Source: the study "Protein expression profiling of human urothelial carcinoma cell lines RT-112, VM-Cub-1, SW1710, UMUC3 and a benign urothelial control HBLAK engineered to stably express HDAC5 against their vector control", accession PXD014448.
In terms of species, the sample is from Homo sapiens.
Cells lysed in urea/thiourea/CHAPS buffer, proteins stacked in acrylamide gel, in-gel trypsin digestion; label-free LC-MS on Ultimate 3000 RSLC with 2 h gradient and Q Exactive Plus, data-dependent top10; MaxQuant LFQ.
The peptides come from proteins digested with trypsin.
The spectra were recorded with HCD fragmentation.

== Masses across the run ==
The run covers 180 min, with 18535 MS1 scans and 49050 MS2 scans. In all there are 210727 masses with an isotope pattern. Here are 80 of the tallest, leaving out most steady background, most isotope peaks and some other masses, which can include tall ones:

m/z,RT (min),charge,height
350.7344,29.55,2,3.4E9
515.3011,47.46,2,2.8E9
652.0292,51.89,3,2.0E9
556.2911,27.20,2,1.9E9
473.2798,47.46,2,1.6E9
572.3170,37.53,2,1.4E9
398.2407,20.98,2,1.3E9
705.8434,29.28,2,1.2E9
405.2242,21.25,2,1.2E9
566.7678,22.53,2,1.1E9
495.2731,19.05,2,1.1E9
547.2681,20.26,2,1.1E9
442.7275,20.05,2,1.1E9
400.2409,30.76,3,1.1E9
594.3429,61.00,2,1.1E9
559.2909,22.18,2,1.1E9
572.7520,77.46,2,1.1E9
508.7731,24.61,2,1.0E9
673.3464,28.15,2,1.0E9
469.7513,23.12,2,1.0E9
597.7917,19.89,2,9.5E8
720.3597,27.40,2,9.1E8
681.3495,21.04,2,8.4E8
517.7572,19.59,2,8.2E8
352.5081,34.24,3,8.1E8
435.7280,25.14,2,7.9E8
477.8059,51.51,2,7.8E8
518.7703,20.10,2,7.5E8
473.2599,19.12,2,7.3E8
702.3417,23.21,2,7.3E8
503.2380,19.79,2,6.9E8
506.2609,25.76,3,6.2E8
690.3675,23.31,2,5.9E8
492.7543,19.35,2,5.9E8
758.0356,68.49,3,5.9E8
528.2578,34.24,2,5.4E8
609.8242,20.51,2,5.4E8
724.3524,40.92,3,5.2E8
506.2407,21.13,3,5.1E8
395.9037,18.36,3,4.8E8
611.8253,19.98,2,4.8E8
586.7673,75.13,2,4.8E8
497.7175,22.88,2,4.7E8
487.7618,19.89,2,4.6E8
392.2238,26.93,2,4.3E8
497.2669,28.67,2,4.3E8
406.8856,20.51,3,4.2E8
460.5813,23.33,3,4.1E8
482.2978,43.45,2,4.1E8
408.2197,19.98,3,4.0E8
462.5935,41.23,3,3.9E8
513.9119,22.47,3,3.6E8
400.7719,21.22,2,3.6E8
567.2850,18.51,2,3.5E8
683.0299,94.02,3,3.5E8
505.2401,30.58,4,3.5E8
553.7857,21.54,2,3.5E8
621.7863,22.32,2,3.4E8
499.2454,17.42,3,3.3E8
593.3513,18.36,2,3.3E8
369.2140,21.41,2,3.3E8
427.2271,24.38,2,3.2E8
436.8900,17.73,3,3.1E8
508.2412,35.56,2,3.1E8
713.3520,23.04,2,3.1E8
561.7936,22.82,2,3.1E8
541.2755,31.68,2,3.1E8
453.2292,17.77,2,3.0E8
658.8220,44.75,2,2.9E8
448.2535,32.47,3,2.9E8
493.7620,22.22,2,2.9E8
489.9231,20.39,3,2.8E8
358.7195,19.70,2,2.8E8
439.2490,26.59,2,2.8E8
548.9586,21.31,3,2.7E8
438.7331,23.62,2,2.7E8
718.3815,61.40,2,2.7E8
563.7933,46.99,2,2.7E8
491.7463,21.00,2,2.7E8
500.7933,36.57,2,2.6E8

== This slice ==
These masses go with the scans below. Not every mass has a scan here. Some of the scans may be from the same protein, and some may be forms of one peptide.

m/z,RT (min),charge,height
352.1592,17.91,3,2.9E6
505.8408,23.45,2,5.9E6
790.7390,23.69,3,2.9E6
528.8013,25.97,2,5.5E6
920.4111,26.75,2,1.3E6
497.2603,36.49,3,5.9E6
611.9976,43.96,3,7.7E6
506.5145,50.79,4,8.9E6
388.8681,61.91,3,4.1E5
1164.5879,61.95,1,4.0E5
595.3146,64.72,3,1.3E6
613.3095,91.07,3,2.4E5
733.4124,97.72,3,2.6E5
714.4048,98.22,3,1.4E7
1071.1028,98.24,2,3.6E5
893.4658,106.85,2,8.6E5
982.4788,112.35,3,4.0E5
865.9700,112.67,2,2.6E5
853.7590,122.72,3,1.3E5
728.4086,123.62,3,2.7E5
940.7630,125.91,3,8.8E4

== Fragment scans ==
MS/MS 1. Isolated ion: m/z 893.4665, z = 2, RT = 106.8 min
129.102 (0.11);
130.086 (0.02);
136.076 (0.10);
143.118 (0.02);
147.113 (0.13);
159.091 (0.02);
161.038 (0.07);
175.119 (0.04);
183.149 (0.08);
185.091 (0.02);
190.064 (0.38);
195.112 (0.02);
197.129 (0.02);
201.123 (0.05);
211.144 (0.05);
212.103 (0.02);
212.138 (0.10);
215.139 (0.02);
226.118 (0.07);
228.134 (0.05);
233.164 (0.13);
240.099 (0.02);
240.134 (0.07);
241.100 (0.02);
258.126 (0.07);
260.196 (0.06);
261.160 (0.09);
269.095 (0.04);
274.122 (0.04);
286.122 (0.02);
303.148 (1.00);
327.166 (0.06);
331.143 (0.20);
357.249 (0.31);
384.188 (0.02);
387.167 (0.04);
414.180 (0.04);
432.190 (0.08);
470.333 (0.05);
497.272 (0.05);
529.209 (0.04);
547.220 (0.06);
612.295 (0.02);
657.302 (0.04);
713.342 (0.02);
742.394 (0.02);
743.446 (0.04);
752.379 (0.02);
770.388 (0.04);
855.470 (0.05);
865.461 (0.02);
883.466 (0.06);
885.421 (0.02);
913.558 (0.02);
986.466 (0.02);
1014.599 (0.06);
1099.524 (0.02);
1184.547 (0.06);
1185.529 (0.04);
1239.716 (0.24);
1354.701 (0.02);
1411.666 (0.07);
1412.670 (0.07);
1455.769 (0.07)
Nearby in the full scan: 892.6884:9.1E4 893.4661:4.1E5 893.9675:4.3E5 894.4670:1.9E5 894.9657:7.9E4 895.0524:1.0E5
Likeliest peptide: [+57.0215]-C[+57.0215]ITDPQTGLC[+57.0215]LLPLK
Posterior probability: 60%
Source protein: Plectin (PLEC, Q15149), if the peptide is right
Ions assigned: 129.102 = y1-H2O+, 130.086 = y1-NH3+, 147.113 = y1+, 183.149 = int LP-CO, 190.064 = a1+, 197.129 = int IT-H2O, 211.144 = int LP, 215.139 = int IT, 226.118 = int PQ, 260.196 = y2+, 274.122 = int LC[+57.0215], 303.148 = a2+, 327.166 = int PQT, 331.143 = b2+, 357.249 = y3+, 384.188 = int PQTG, 414.180 = b3-H2O+, 432.190 = b3+, 470.333 = y4+, 497.272 = int PQTGL, 529.209 = b4-H2O+, 547.220 = b4+, 657.302 = int PQTGLC[+57.0215], 743.446 = y6+, 913.558 = y8+, 1014.599 = y9+, 1239.716 = y11+, 1411.666 = b12-H2O+, 1412.670 = b12-H2O+ 13C

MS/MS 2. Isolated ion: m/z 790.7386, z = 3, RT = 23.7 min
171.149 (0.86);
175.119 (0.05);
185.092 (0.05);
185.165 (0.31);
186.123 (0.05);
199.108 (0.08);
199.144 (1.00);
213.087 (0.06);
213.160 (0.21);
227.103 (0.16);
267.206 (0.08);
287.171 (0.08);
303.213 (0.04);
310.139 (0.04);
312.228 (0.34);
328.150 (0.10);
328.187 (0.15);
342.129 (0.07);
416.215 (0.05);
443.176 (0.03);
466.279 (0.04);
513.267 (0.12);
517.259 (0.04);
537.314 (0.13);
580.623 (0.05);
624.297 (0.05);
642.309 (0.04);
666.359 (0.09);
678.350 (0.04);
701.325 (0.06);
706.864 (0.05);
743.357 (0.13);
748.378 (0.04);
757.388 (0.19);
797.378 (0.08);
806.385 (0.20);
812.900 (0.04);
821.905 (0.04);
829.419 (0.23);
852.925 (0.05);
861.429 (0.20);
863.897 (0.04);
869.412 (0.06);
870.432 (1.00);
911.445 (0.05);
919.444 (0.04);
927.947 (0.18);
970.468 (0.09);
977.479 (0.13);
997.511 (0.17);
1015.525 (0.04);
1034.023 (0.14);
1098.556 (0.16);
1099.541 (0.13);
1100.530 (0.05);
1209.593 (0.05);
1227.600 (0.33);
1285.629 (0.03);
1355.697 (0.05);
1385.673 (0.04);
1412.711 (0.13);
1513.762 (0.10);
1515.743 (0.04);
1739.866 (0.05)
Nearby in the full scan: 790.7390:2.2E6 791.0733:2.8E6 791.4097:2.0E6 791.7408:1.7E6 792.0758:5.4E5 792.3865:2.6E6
Likeliest peptide: VVIVDPETGKEM[+57.0215]SVYEAYRK
Posterior probability: 20%
Alternative assignments: VVIVDPETGK[+57.0215]EMSVYEAYRK, probability 10%
The peaks do not settle the modification site.
Source protein: Plectin (PLEC, Q15149), if the peptide is right
Ions assigned (best match): 171.149 = a2+, 199.144 = b2+, 287.171 = int TGK, 303.213 = y2+, 310.139 = int PET-H2O, 312.228 = b3+, 328.150 = int PET, 328.187 = int IVD, 342.129 = int DPE, 416.215 = int ETGK, 443.176 = int DPET, 466.279 = y3+, 513.267 = int PETGK, 537.314 = y4+, 642.309 = int PETGKE, 666.359 = y5+, 678.350 = b12++, 829.419 = y6+, 852.925 = b15++, 911.445 = y7-NH3+, 997.511 = y8-H2O+, 1015.525 = y8+, 1355.697 = b12+

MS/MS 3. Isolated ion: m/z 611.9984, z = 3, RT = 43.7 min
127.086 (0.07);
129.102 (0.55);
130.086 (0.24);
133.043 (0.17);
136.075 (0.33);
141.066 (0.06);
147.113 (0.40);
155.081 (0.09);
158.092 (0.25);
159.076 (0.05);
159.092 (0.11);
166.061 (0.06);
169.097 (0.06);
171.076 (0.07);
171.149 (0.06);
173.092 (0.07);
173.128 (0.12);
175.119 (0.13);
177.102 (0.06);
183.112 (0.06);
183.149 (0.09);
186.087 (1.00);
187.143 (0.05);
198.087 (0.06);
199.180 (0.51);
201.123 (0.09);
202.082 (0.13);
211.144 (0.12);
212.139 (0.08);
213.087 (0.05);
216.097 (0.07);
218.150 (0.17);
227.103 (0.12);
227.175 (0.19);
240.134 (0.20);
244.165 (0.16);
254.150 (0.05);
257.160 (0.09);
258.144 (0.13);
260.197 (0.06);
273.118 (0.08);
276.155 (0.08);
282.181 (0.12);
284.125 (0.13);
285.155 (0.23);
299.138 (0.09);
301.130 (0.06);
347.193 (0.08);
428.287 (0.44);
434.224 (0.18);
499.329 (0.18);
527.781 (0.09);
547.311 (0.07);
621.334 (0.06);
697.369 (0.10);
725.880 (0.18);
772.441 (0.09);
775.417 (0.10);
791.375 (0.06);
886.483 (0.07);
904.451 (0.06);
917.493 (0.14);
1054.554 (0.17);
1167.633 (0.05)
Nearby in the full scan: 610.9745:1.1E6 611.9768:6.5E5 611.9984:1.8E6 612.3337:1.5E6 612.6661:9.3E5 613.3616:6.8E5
Likeliest peptide: [+57.0215]-AGVVGPELHEQLLSAEK
Posterior probability: 75%
Source protein: Plectin (PLEC, Q15149), if the peptide is right
Ions assigned: 129.102 = y1-H2O+, 130.086 = y1-NH3+, 147.113 = y1+, 158.092 = a2+, 186.087 = b2+, 254.150 = int VGP, 257.160 = a3+, 258.144 = y2-H2O+, 276.155 = y2+, 284.125 = int GPE, 285.155 = b3+, 347.193 = y3+, 434.224 = y4+, 527.781 = y9++, 547.311 = y5+, 697.369 = y12++, 725.880 = y13++, 775.417 = y14++, 917.493 = b9+, 1054.554 = y9+, 1167.633 = y10+

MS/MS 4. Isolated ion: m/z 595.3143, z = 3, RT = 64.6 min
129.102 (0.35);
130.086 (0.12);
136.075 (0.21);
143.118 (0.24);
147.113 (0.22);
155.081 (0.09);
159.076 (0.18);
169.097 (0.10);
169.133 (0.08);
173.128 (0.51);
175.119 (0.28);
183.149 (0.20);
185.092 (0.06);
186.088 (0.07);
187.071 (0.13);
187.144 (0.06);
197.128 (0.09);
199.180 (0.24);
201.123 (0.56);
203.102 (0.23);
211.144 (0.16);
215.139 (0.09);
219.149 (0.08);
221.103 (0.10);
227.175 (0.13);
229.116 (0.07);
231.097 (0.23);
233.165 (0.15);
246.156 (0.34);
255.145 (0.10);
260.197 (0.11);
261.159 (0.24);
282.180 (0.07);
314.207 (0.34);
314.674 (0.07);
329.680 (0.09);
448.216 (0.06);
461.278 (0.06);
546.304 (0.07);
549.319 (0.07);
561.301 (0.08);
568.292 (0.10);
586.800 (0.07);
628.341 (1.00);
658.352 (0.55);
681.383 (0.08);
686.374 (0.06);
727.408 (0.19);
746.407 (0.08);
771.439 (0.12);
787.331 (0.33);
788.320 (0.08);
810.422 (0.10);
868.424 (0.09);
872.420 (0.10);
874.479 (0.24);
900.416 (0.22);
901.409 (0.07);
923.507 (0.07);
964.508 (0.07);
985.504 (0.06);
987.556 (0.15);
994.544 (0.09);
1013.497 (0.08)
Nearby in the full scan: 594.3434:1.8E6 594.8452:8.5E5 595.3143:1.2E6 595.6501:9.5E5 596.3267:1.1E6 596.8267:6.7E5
Likeliest peptide: [+57.0215]-RDDGTGQLLLPLSDAR
Posterior probability: 45%
Source protein: Plectin (PLEC, Q15149), if the peptide is right
Ions assigned: 175.119 = y1+, 246.156 = y2+, 329.680 = y6++, 448.216 = y4+, 561.301 = y5+, 658.352 = y6+, 771.439 = y7+, 787.331 = b7+, 872.420 = a8+, 900.416 = b8+, 985.504 = a9+, 1013.497 = b9+

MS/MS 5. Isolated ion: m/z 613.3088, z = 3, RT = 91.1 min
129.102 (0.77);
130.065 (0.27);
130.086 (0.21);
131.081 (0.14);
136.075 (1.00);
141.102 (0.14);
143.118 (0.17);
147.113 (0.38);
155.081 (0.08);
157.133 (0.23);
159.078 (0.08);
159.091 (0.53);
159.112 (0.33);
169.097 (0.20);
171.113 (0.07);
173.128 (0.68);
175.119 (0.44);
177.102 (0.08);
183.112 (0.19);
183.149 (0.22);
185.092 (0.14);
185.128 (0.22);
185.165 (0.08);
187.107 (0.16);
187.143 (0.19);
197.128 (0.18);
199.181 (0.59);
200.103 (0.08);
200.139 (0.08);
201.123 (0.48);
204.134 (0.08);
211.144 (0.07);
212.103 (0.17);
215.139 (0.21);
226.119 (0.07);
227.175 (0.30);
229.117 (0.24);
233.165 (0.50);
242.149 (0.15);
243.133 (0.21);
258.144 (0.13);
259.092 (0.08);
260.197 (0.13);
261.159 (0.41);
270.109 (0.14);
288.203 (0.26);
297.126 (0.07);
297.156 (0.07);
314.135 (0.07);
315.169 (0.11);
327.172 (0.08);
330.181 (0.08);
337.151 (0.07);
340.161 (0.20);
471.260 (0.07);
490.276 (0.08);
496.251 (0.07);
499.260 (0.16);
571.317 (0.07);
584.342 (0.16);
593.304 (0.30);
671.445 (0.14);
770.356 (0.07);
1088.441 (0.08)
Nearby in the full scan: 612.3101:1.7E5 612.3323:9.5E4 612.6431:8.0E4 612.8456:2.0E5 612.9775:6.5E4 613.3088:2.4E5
Likeliest peptide: GLSGPSGPGHM[+15.9949]ASR[+14.0157]GGVAGR
Posterior probability: 30%
Source protein: Scaffold attachment factor B2 (SAFB2, Q14151), if the peptide is right
Ions assigned: 143.118 = a2+, 171.113 = b2+, 175.119 = y1+, 258.144 = b3+, 297.156 = b4-H2O+, 315.169 = b4+, 471.260 = a6+, 496.251 = y10++, 499.260 = b6+, 593.304 = y12++

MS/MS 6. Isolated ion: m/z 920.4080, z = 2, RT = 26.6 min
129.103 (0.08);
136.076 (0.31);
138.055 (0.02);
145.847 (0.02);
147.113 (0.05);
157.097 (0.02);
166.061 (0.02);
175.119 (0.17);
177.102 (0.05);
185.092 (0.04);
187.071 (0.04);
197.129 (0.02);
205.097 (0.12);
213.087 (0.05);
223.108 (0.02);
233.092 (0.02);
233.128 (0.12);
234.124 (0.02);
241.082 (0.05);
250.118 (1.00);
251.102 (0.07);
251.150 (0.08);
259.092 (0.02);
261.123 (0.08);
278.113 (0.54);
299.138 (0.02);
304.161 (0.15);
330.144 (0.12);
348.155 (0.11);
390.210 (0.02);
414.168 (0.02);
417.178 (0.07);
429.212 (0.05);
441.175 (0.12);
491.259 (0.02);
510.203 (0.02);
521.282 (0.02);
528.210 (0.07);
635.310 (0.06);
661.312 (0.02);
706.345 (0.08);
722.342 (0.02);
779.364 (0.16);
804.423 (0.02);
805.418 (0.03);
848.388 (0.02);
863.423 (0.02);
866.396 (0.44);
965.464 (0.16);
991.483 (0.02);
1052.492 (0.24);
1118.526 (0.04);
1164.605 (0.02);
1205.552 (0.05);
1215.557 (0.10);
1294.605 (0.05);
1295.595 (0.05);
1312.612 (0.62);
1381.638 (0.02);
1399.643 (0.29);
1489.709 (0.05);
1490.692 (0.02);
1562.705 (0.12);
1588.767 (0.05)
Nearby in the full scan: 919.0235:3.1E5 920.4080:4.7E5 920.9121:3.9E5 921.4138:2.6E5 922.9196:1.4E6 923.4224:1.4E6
Likeliest peptide: [+57.0215]-GYYSPYSVSGSGSTAGSR
Posterior probability: 70%
Source protein: Plectin (PLEC, Q15149), if the peptide is right
Ions assigned: 136.076 = imm. Y, 157.097 = int SP-CO, 175.119 = y1+, 185.092 = int SP, 223.108 = int YS-CO, 233.092 = int YS-H2O, 233.128 = int PY-CO, 250.118 = a2+, 251.102 = int YS, 261.123 = int PY, 278.113 = b2+, 330.144 = int YSP-H2O, 348.155 = int YSP, 390.210 = y4+, 414.168 = int YYS, 441.175 = b3+, 491.259 = y5+, 510.203 = b4-H2O+, 528.210 = b4+, 635.310 = y7+, 722.342 = y8+, 779.364 = y9+, 848.388 = y10-H2O+, 866.396 = y10+, 965.464 = y11+, 1052.492 = y12+, 1215.557 = y13+, 1294.605 = y14-H2O+, 1295.595 = y14-NH3+, 1312.612 = y14+, 1381.638 = y15-H2O+, 1399.643 = y15+, 1562.705 = y16+

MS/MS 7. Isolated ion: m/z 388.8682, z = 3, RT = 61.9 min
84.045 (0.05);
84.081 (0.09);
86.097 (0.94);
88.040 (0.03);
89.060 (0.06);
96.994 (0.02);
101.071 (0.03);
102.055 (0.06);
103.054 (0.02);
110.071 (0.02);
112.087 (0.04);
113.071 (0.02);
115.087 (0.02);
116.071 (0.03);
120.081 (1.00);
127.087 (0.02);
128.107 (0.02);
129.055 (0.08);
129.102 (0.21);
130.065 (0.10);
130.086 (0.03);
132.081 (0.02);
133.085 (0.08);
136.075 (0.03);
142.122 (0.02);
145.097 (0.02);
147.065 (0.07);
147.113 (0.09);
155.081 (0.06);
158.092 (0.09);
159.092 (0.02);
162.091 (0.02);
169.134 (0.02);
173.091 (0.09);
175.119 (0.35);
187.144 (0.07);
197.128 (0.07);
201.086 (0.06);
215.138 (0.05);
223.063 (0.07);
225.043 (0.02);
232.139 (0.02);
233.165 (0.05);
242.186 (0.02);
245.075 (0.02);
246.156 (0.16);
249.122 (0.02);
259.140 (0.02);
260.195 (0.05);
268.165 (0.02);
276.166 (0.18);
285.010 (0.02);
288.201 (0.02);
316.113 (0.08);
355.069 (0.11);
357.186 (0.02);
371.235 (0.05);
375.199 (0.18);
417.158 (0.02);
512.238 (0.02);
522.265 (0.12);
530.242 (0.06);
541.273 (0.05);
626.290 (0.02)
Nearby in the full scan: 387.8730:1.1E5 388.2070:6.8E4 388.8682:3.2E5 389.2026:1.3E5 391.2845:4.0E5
Likeliest peptide: LTAEDLFEAR
Posterior probability: 99%
Source protein: Plectin (PLEC, Q15149)
Ions assigned: 84.045 = imm. E-H2O, 86.097 = imm. L/I, 88.040 = imm. D, 102.055 = imm. E, 112.087 = imm. R-NH3, 120.081 = imm. F, 145.097 = int TA-CO, 155.081 = int TA-H2O, 158.092 = y1-NH3+, 173.091 = int TA, 175.119 = y1+, 187.144 = a2+, 197.128 = b2-H2O+, 201.086 = int AE, 215.138 = b2+, 245.075 = int ED, 246.156 = y2+, 268.165 = b3-H2O+, 316.113 = int AED, 357.186 = y3-H2O+, 375.199 = y3+, 417.158 = int TAED, 512.238 = b5-H2O+, 522.265 = y4+, 530.242 = b5+

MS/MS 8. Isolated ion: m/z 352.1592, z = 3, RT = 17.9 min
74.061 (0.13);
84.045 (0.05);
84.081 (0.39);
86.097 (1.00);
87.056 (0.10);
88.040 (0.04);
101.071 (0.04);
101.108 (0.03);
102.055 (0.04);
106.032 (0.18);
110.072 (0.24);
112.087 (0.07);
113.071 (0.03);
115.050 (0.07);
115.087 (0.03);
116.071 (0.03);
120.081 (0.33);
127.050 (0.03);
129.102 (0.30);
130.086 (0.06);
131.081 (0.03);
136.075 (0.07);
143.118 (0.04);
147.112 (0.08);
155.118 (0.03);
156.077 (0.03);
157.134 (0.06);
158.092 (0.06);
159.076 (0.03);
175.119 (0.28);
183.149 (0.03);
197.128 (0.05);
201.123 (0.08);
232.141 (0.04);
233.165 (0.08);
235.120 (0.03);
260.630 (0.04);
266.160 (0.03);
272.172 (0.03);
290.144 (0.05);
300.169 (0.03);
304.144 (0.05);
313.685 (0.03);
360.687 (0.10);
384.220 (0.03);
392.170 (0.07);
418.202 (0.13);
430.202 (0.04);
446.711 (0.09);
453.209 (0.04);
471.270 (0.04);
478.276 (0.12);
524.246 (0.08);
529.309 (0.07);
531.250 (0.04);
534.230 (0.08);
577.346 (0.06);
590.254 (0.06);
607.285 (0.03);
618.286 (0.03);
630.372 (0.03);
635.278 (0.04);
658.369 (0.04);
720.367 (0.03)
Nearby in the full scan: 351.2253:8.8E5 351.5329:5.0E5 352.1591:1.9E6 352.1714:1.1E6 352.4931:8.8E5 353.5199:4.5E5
Likeliest peptide: unknown

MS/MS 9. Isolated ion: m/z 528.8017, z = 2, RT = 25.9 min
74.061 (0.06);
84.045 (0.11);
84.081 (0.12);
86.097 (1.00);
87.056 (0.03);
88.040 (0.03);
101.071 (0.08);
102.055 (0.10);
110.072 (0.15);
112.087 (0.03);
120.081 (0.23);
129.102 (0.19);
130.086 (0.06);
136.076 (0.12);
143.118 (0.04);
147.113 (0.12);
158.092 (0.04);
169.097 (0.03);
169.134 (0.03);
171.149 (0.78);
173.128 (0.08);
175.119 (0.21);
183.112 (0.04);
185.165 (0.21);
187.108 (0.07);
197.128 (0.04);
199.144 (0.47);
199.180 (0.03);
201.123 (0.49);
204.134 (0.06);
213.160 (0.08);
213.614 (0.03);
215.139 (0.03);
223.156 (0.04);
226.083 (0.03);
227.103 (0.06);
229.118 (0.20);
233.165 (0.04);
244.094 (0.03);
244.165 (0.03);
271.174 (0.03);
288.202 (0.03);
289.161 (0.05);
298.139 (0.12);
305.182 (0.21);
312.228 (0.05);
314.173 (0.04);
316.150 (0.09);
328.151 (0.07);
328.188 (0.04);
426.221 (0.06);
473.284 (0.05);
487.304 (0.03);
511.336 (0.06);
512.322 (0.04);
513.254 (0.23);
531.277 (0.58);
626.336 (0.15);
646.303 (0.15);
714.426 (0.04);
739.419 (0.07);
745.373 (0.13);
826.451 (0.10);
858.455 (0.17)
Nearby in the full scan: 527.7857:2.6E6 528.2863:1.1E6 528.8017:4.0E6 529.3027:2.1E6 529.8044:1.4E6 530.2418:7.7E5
Likeliest peptide: VVIVDPETGK
Posterior probability: 99%
Source protein: Plectin (PLEC, Q15149)
Ions assigned: 74.061 = imm. T, 84.045 = imm. E-H2O, 84.081 = imm. K-NH3, 86.097 = imm. L/I, 88.040 = imm. D, 102.055 = imm. E, 129.102 = y1-H2O+, 130.086 = y1-NH3+, 147.113 = y1+, 171.149 = a2+, 185.165 = int VI-CO, 187.108 = y2-NH3+, 199.144 = b2+, 204.134 = y2+, 213.160 = int VI, 227.103 = int PE, 305.182 = y3+, 312.228 = b3+, 328.151 = int PET, 328.188 = int IVD, 531.277 = y5+, 646.303 = y6+, 745.373 = y7+, 858.455 = y8+

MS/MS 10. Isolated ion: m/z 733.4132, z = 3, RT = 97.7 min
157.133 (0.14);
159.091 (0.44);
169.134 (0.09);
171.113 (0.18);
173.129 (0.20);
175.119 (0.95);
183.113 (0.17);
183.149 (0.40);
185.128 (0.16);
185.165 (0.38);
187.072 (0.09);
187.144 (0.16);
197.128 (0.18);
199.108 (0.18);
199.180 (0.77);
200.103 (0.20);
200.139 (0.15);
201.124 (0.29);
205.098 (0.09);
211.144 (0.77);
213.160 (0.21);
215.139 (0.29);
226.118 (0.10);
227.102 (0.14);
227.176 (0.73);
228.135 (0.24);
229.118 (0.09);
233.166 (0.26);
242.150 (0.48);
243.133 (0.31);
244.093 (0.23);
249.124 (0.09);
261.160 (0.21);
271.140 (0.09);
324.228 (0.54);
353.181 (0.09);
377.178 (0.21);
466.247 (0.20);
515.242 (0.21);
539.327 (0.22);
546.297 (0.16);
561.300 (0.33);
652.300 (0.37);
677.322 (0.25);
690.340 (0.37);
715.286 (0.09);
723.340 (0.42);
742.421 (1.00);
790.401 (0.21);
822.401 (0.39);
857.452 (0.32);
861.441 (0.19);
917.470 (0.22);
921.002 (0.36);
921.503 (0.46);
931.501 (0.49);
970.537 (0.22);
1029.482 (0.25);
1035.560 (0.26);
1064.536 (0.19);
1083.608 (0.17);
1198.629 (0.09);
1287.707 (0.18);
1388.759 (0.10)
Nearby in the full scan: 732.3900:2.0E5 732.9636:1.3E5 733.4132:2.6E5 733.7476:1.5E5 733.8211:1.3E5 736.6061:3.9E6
Likeliest peptide: LLLEAQAATGFLLDPVK[+57.0215]GER
Posterior probability: 30%
Alternative assignments: LLLEAQAATGFLLDPVKGE[+57.0215]R, probability 10%
The peaks do not settle the modification site.
Source protein: Plectin (PLEC, Q15149), if the peptide is right
Ions assigned (best match): 175.119 = y1+, 199.180 = a2+, 227.176 = b2+, 271.140 = int AQA, 546.297 = y4+, 742.421 = y6+, 857.452 = y7+, 970.537 = y8+, 1083.608 = y9+, 1287.707 = y11+, 1388.759 = y12+

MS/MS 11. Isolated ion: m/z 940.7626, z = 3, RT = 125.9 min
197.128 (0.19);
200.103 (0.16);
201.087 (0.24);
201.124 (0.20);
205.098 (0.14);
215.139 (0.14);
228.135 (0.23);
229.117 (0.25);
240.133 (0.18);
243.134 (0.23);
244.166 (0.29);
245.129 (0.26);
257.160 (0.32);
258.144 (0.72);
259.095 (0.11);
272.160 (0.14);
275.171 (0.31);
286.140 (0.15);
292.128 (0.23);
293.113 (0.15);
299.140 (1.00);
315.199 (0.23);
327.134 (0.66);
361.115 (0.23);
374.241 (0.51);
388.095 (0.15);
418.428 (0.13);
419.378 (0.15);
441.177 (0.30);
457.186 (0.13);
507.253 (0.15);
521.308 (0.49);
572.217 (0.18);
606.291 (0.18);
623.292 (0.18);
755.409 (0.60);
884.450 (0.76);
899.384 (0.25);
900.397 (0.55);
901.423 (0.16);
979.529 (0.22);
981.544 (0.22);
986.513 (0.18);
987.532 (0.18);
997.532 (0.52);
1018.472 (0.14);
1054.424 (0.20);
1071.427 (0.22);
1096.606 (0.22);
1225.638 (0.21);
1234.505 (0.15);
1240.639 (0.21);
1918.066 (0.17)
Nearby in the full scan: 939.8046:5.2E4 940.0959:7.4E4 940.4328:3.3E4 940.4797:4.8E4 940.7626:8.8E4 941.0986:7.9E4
Likeliest peptide: YYNPSDSPFYQC[+57.0215]AEVLESFFVQK with an M+2 precursor
Posterior probability: 95%
Source protein: Nucleosome-remodeling factor subunit BPTF (BPTF, Q12830)
Ions assigned: 201.087 = int AE, 201.124 = int EV-CO, 215.139 = int LE-CO, 228.135 = int VQ, 229.117 = int EV, 243.134 = int LE, 245.129 = int PF, 257.160 = y2-H2O+, 258.144 = y2-NH3+, 275.171 = y2+, 292.128 = int YQ, 299.140 = a2+, 327.134 = b2+, 361.115 = int C[+57.0215]AE, 374.241 = y3+, 441.177 = b3+, 521.308 = y4+, 755.409 = y6+, 884.450 = y7+, 979.529 = y8-H2O+, 997.532 = y8+, 1054.424 = b9-NH3+, 1096.606 = y9+, 1225.638 = y10+, 1234.505 = b10+

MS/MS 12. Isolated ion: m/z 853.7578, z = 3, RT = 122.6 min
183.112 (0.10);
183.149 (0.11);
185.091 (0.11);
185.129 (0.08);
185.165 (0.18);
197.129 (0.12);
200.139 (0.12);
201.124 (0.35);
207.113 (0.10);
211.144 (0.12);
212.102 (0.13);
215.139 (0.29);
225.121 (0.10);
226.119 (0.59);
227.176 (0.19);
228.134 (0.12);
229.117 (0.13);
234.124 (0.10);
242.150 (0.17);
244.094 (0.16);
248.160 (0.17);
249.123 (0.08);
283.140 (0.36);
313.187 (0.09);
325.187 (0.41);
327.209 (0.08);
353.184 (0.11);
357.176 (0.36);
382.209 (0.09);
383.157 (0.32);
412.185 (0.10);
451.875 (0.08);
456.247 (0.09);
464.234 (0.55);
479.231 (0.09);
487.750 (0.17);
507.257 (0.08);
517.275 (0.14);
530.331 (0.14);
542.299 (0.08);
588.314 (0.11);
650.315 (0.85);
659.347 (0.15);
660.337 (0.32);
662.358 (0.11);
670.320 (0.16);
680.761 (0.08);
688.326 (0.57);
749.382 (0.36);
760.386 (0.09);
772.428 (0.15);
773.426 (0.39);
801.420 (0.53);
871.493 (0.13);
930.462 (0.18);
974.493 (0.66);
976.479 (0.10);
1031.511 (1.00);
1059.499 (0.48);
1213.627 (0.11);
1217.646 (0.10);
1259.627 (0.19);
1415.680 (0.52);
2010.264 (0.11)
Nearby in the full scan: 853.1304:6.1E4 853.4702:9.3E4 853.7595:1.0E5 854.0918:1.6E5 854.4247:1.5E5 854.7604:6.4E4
Likeliest peptide: [-17.0265]-QYGDKIIEELQDLGPQVWSETK
Posterior probability: 99%
Source protein: Protein OS-9 (OS9, Q13438)
Ions assigned: 200.139 = int QV-CO, 201.124 = int DL-CO, 226.119 = int PQ, 227.176 = int II, 228.134 = int QV, 229.117 = int DL, 242.150 = int LQ, 244.094 = int QD, 248.160 = y2+, 283.140 = int GPQ, 325.187 = int PQV, 357.176 = int LQD, 382.209 = int GPQV, 464.234 = y4+, 487.750 = y8++, 507.257 = y9-H2O++, 650.315 = y5+, 660.337 = a6+, 670.320 = b6-H2O+, 688.326 = b6+, 749.382 = y6+, 801.420 = b7+, 930.462 = b8+, 974.493 = y8+, 1031.511 = y9+, 1059.499 = b9+, 1259.627 = y11+, 1415.680 = b12+

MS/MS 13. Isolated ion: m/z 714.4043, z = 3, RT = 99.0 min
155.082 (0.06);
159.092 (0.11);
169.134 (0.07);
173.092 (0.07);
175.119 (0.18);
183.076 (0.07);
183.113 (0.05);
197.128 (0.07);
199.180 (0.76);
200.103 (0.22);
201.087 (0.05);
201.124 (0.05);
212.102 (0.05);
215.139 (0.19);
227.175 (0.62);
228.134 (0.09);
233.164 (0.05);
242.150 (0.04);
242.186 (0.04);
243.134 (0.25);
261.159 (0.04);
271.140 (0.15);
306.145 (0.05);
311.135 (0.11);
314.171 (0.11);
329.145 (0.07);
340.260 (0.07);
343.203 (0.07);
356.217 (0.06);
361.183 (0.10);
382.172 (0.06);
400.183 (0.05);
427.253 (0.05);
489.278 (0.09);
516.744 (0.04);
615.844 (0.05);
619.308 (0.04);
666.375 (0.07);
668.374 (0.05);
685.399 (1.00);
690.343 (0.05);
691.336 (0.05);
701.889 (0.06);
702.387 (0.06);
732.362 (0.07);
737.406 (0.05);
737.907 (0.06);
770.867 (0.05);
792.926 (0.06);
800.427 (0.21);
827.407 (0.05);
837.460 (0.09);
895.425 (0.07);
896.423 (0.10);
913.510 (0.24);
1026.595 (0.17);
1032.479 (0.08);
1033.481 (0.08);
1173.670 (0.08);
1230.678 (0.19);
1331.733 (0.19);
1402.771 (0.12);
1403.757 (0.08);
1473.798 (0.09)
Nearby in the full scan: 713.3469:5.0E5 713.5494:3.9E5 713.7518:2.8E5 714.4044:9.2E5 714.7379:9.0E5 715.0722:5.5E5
Likeliest peptide: LLLEAQAATGFLLDPVKGER
Posterior probability: 99%
Source protein: Plectin (PLEC, Q15149)
Ions assigned: 155.082 = int AT-H2O, 169.134 = int PV-CO, 173.092 = int AT, 175.119 = y1+, 183.076 = int EA-H2O, 197.128 = int PV, 199.180 = a2+, 200.103 = int AQ, 201.087 = int EA, 215.139 = int LE-CO, 227.175 = b2+, 233.164 = int FL-CO, 243.134 = int LE, 261.159 = int FL, 271.140 = int AQA, 306.145 = int TGF, 311.135 = int EAQ-H2O, 314.171 = int LEA, 329.145 = int EAQ, 340.260 = b3+, 343.203 = y6++, 356.217 = int LLE, 361.183 = y3+, 400.183 = int EAQA, 427.253 = int LLEA, 489.278 = y4+, 615.844 = y11++, 666.375 = y12++, 668.374 = y6-NH3+, 685.399 = y6+, 701.889 = y13++, 702.387 = y13++ 13C, 737.406 = y14++, 737.907 = y14++ 13C, 792.926 = y15-NH3++, 800.427 = y7+, 913.510 = y8+, 1026.595 = y9+, 1173.670 = y10+, 1230.678 = y11+, 1331.733 = y12+, 1402.771 = y13+, 1473.798 = y14+

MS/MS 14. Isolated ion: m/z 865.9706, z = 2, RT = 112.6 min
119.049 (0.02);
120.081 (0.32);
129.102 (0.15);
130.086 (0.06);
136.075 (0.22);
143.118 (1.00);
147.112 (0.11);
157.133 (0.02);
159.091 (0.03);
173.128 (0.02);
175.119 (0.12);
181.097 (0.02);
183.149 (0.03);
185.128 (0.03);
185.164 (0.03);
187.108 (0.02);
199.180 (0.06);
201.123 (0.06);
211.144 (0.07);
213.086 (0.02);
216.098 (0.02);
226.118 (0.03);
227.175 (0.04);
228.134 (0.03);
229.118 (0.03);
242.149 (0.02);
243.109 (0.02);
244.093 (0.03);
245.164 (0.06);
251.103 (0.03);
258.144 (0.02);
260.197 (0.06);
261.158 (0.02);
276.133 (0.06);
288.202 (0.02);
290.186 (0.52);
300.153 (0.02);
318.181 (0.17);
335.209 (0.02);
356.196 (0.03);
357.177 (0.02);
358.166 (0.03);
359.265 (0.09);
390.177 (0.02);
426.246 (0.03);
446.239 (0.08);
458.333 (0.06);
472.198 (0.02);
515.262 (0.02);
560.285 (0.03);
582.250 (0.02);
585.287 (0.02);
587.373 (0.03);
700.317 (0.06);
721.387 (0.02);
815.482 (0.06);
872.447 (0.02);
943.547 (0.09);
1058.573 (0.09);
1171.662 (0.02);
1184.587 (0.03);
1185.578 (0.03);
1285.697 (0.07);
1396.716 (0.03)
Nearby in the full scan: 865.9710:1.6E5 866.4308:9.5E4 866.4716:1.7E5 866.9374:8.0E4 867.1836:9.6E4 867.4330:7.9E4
Likeliest peptide: [+57.0215]-IFQNLDGALDEVVLK
Posterior probability: 75%
Source protein: Procollagen-lysine,2-oxoglutarate 5-dioxygenase 1 (PLOD1, Q02809), if the peptide is right
Ions assigned: 120.081 = imm. F, 129.102 = y1-H2O+, 130.086 = y1-NH3+, 143.118 = a1+, 147.112 = y1+, 157.133 = int AL-CO, 185.128 = int AL, 201.123 = int LD-CO, 228.134 = int NL, 229.118 = int LD, 242.149 = int GAL, 243.109 = int QN, 244.093 = int DGA, 260.197 = y2+, 276.133 = int FQ, 290.186 = a2+, 300.153 = int ALD, 318.181 = b2+, 357.177 = int LDGA, 359.265 = y3+, 390.177 = int FQN, 446.239 = b3+, 458.333 = y4+, 560.285 = b4+, 587.373 = y5+, 815.482 = y7+, 943.547 = y9+, 1058.573 = y10+, 1171.662 = y11+, 1285.697 = y12+

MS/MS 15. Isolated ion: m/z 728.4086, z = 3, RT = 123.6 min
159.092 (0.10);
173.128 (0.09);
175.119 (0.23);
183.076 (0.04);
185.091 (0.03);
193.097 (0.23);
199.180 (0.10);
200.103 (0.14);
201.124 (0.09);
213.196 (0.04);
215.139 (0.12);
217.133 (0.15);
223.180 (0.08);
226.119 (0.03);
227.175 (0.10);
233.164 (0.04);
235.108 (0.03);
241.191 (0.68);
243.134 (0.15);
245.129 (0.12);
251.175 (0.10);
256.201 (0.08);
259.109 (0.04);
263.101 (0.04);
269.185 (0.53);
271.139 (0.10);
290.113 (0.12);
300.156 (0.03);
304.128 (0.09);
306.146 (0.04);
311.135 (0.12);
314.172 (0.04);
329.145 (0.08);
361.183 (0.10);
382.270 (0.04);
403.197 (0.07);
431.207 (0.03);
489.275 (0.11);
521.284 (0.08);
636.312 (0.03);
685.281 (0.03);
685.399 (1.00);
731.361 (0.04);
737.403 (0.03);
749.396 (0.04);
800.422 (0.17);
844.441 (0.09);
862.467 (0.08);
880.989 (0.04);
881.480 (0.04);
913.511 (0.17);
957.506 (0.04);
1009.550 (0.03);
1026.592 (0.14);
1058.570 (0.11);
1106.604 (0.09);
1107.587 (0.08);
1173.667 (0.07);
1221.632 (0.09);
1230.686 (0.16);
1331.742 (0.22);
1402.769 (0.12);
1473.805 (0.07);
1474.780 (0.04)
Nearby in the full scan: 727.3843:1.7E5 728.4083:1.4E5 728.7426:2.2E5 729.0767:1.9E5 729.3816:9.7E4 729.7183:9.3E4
Compared with scan 13, the neutral mass is about 42.01 Da heavier. Shared peaks include that scan's y8+, y9+, y10+, y11+, y12+, y13+, y14+ and y14++. Shifted by that mass: scan 13's b2+ to 269.185, b3+ to 382.270.
Likeliest peptide: [+42.0106]-LLLEAQAATGFLLDPVKGER
Posterior probability: 80%
Source protein: Plectin (PLEC, Q15149), if the peptide is right
Ions assigned: 175.119 = y1+, 199.180 = int LL-CO, 200.103 = int AQ, 215.139 = int LE-CO, 227.175 = int LL, 241.191 = a2+, 243.134 = int LE, 251.175 = b2-H2O+, 269.185 = b2+, 271.139 = int AQA, 306.146 = int TGF, 311.135 = int EAQ-H2O, 314.172 = int LEA, 329.145 = int EAQ, 361.183 = y3+, 382.270 = b3+, 489.275 = y4+, 685.399 = y6+, 737.403 = y14++, 800.422 = y7+, 913.511 = y8+, 1026.592 = y9+, 1173.667 = y10+, 1230.686 = y11+, 1331.742 = y12+, 1402.769 = y13+, 1473.805 = y14+

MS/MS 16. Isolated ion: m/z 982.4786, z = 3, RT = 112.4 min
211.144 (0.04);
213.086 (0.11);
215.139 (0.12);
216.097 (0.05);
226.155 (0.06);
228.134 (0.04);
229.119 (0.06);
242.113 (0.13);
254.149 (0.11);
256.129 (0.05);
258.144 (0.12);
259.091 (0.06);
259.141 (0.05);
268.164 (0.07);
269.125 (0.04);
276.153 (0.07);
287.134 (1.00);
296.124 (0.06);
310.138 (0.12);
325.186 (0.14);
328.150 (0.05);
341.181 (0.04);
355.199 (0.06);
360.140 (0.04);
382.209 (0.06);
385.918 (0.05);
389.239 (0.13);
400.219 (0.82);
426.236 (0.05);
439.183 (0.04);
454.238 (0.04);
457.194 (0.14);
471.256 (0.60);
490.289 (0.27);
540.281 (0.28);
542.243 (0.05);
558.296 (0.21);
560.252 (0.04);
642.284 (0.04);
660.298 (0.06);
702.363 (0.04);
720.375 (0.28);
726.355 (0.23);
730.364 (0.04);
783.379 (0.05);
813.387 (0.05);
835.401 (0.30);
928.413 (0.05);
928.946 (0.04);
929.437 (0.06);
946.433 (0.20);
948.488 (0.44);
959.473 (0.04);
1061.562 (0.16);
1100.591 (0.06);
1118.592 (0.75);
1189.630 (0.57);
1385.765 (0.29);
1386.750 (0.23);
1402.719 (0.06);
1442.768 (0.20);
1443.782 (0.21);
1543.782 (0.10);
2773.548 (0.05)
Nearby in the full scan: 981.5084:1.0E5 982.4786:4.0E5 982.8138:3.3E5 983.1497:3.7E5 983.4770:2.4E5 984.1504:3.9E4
Likeliest peptide: [+57.0215]-TQLASWSDPTEETGPVAGILDTETLEK
Posterior probability: 75%
Source protein: Plectin (PLEC, Q15149), if the peptide is right
Ions assigned: 213.086 = int DP, 215.139 = int TL, 228.134 = int VAG, 229.119 = int LD, 254.149 = int GPV, 256.129 = int TGP, 258.144 = y2-H2O+, 259.091 = int EE, 259.141 = a2+, 268.164 = int PVA, 269.125 = b2-H2O+, 276.153 = y2+, 287.134 = b2+, 310.138 = int PTE-H2O, 325.186 = int GPVA, 328.150 = int PTE, 355.199 = int TGPV, 360.140 = int TEE, 382.209 = b3-H2O+, 389.239 = y3+, 400.219 = b3+, 457.194 = int PTEE, 471.256 = b4+, 490.289 = y4+, 540.281 = b5-H2O+, 558.296 = b5+, 702.363 = y6-H2O+, 720.375 = y6+, 726.355 = b6-H2O+, 813.387 = b7-H2O+, 835.401 = y7+, 928.413 = b8-H2O+, 946.433 = b8+, 948.488 = y8+, 1061.562 = y9+, 1100.591 = y10-H2O+, 1118.592 = y10+, 1189.630 = y11+, 1385.765 = y13+, 1442.768 = y14+, 1443.782 = y14+ 13C

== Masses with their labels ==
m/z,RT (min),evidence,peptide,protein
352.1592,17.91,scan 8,unknown,-
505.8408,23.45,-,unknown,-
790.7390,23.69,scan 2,VVIVDPETGKEM[+57.0215]SVYEAYRK (only a guess),"PLEC, if the peptide is right"
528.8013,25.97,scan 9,VVIVDPETGK,PLEC
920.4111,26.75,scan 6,[+57.0215]-GYYSPYSVSGSGSTAGSR (uncertain),"PLEC, if the peptide is right"
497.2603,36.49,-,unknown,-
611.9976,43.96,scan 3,[+57.0215]-AGVVGPELHEQLLSAEK (uncertain),"PLEC, if the peptide is right"
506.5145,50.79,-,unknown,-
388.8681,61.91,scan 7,LTAEDLFEAR,PLEC
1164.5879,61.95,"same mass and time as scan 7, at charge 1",LTAEDLFEAR,PLEC
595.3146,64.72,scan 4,[+57.0215]-RDDGTGQLLLPLSDAR (only a guess),"PLEC, if the peptide is right"
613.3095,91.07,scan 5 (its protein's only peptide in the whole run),GLSGPSGPGHM[+15.9949]ASR[+14.0157]GGVAGR (only a guess),"SAFB2, if the peptide is right (rests on one peptide)"
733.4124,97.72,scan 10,LLLEAQAATGFLLDPVK[+57.0215]GER (only a guess),"PLEC, if the peptide is right"
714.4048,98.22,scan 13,LLLEAQAATGFLLDPVKGER,PLEC
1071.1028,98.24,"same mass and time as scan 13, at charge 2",LLLEAQAATGFLLDPVKGER,PLEC
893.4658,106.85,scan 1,[+57.0215]-C[+57.0215]ITDPQTGLC[+57.0215]LLPLK (uncertain),"PLEC, if the peptide is right"
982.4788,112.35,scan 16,[+57.0215]-TQLASWSDPTEETGPVAGILDTETLEK (uncertain),"PLEC, if the peptide is right"
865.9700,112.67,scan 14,[+57.0215]-IFQNLDGALDEVVLK (uncertain),"PLOD1, if the peptide is right"
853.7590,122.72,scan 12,[-17.0265]-QYGDKIIEELQDLGPQVWSETK,OS9
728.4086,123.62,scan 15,[+42.0106]-LLLEAQAATGFLLDPVKGER (uncertain),"PLEC, if the peptide is right"
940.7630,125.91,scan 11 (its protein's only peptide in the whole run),YYNPSDSPFYQC[+57.0215]AEVLESFFVQK with an M+2 precursor,BPTF (rests on one peptide)

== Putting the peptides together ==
- Scans 7, 9 and 13: 3 peptides of Plectin (PLEC, Q15149). These scans cover residues 3784-3793, 3859-3878 and 4278-4287 of its 4684 residues. Scans 1, 2, 3, 4, 6, 10, 15 and 16 may belong here too.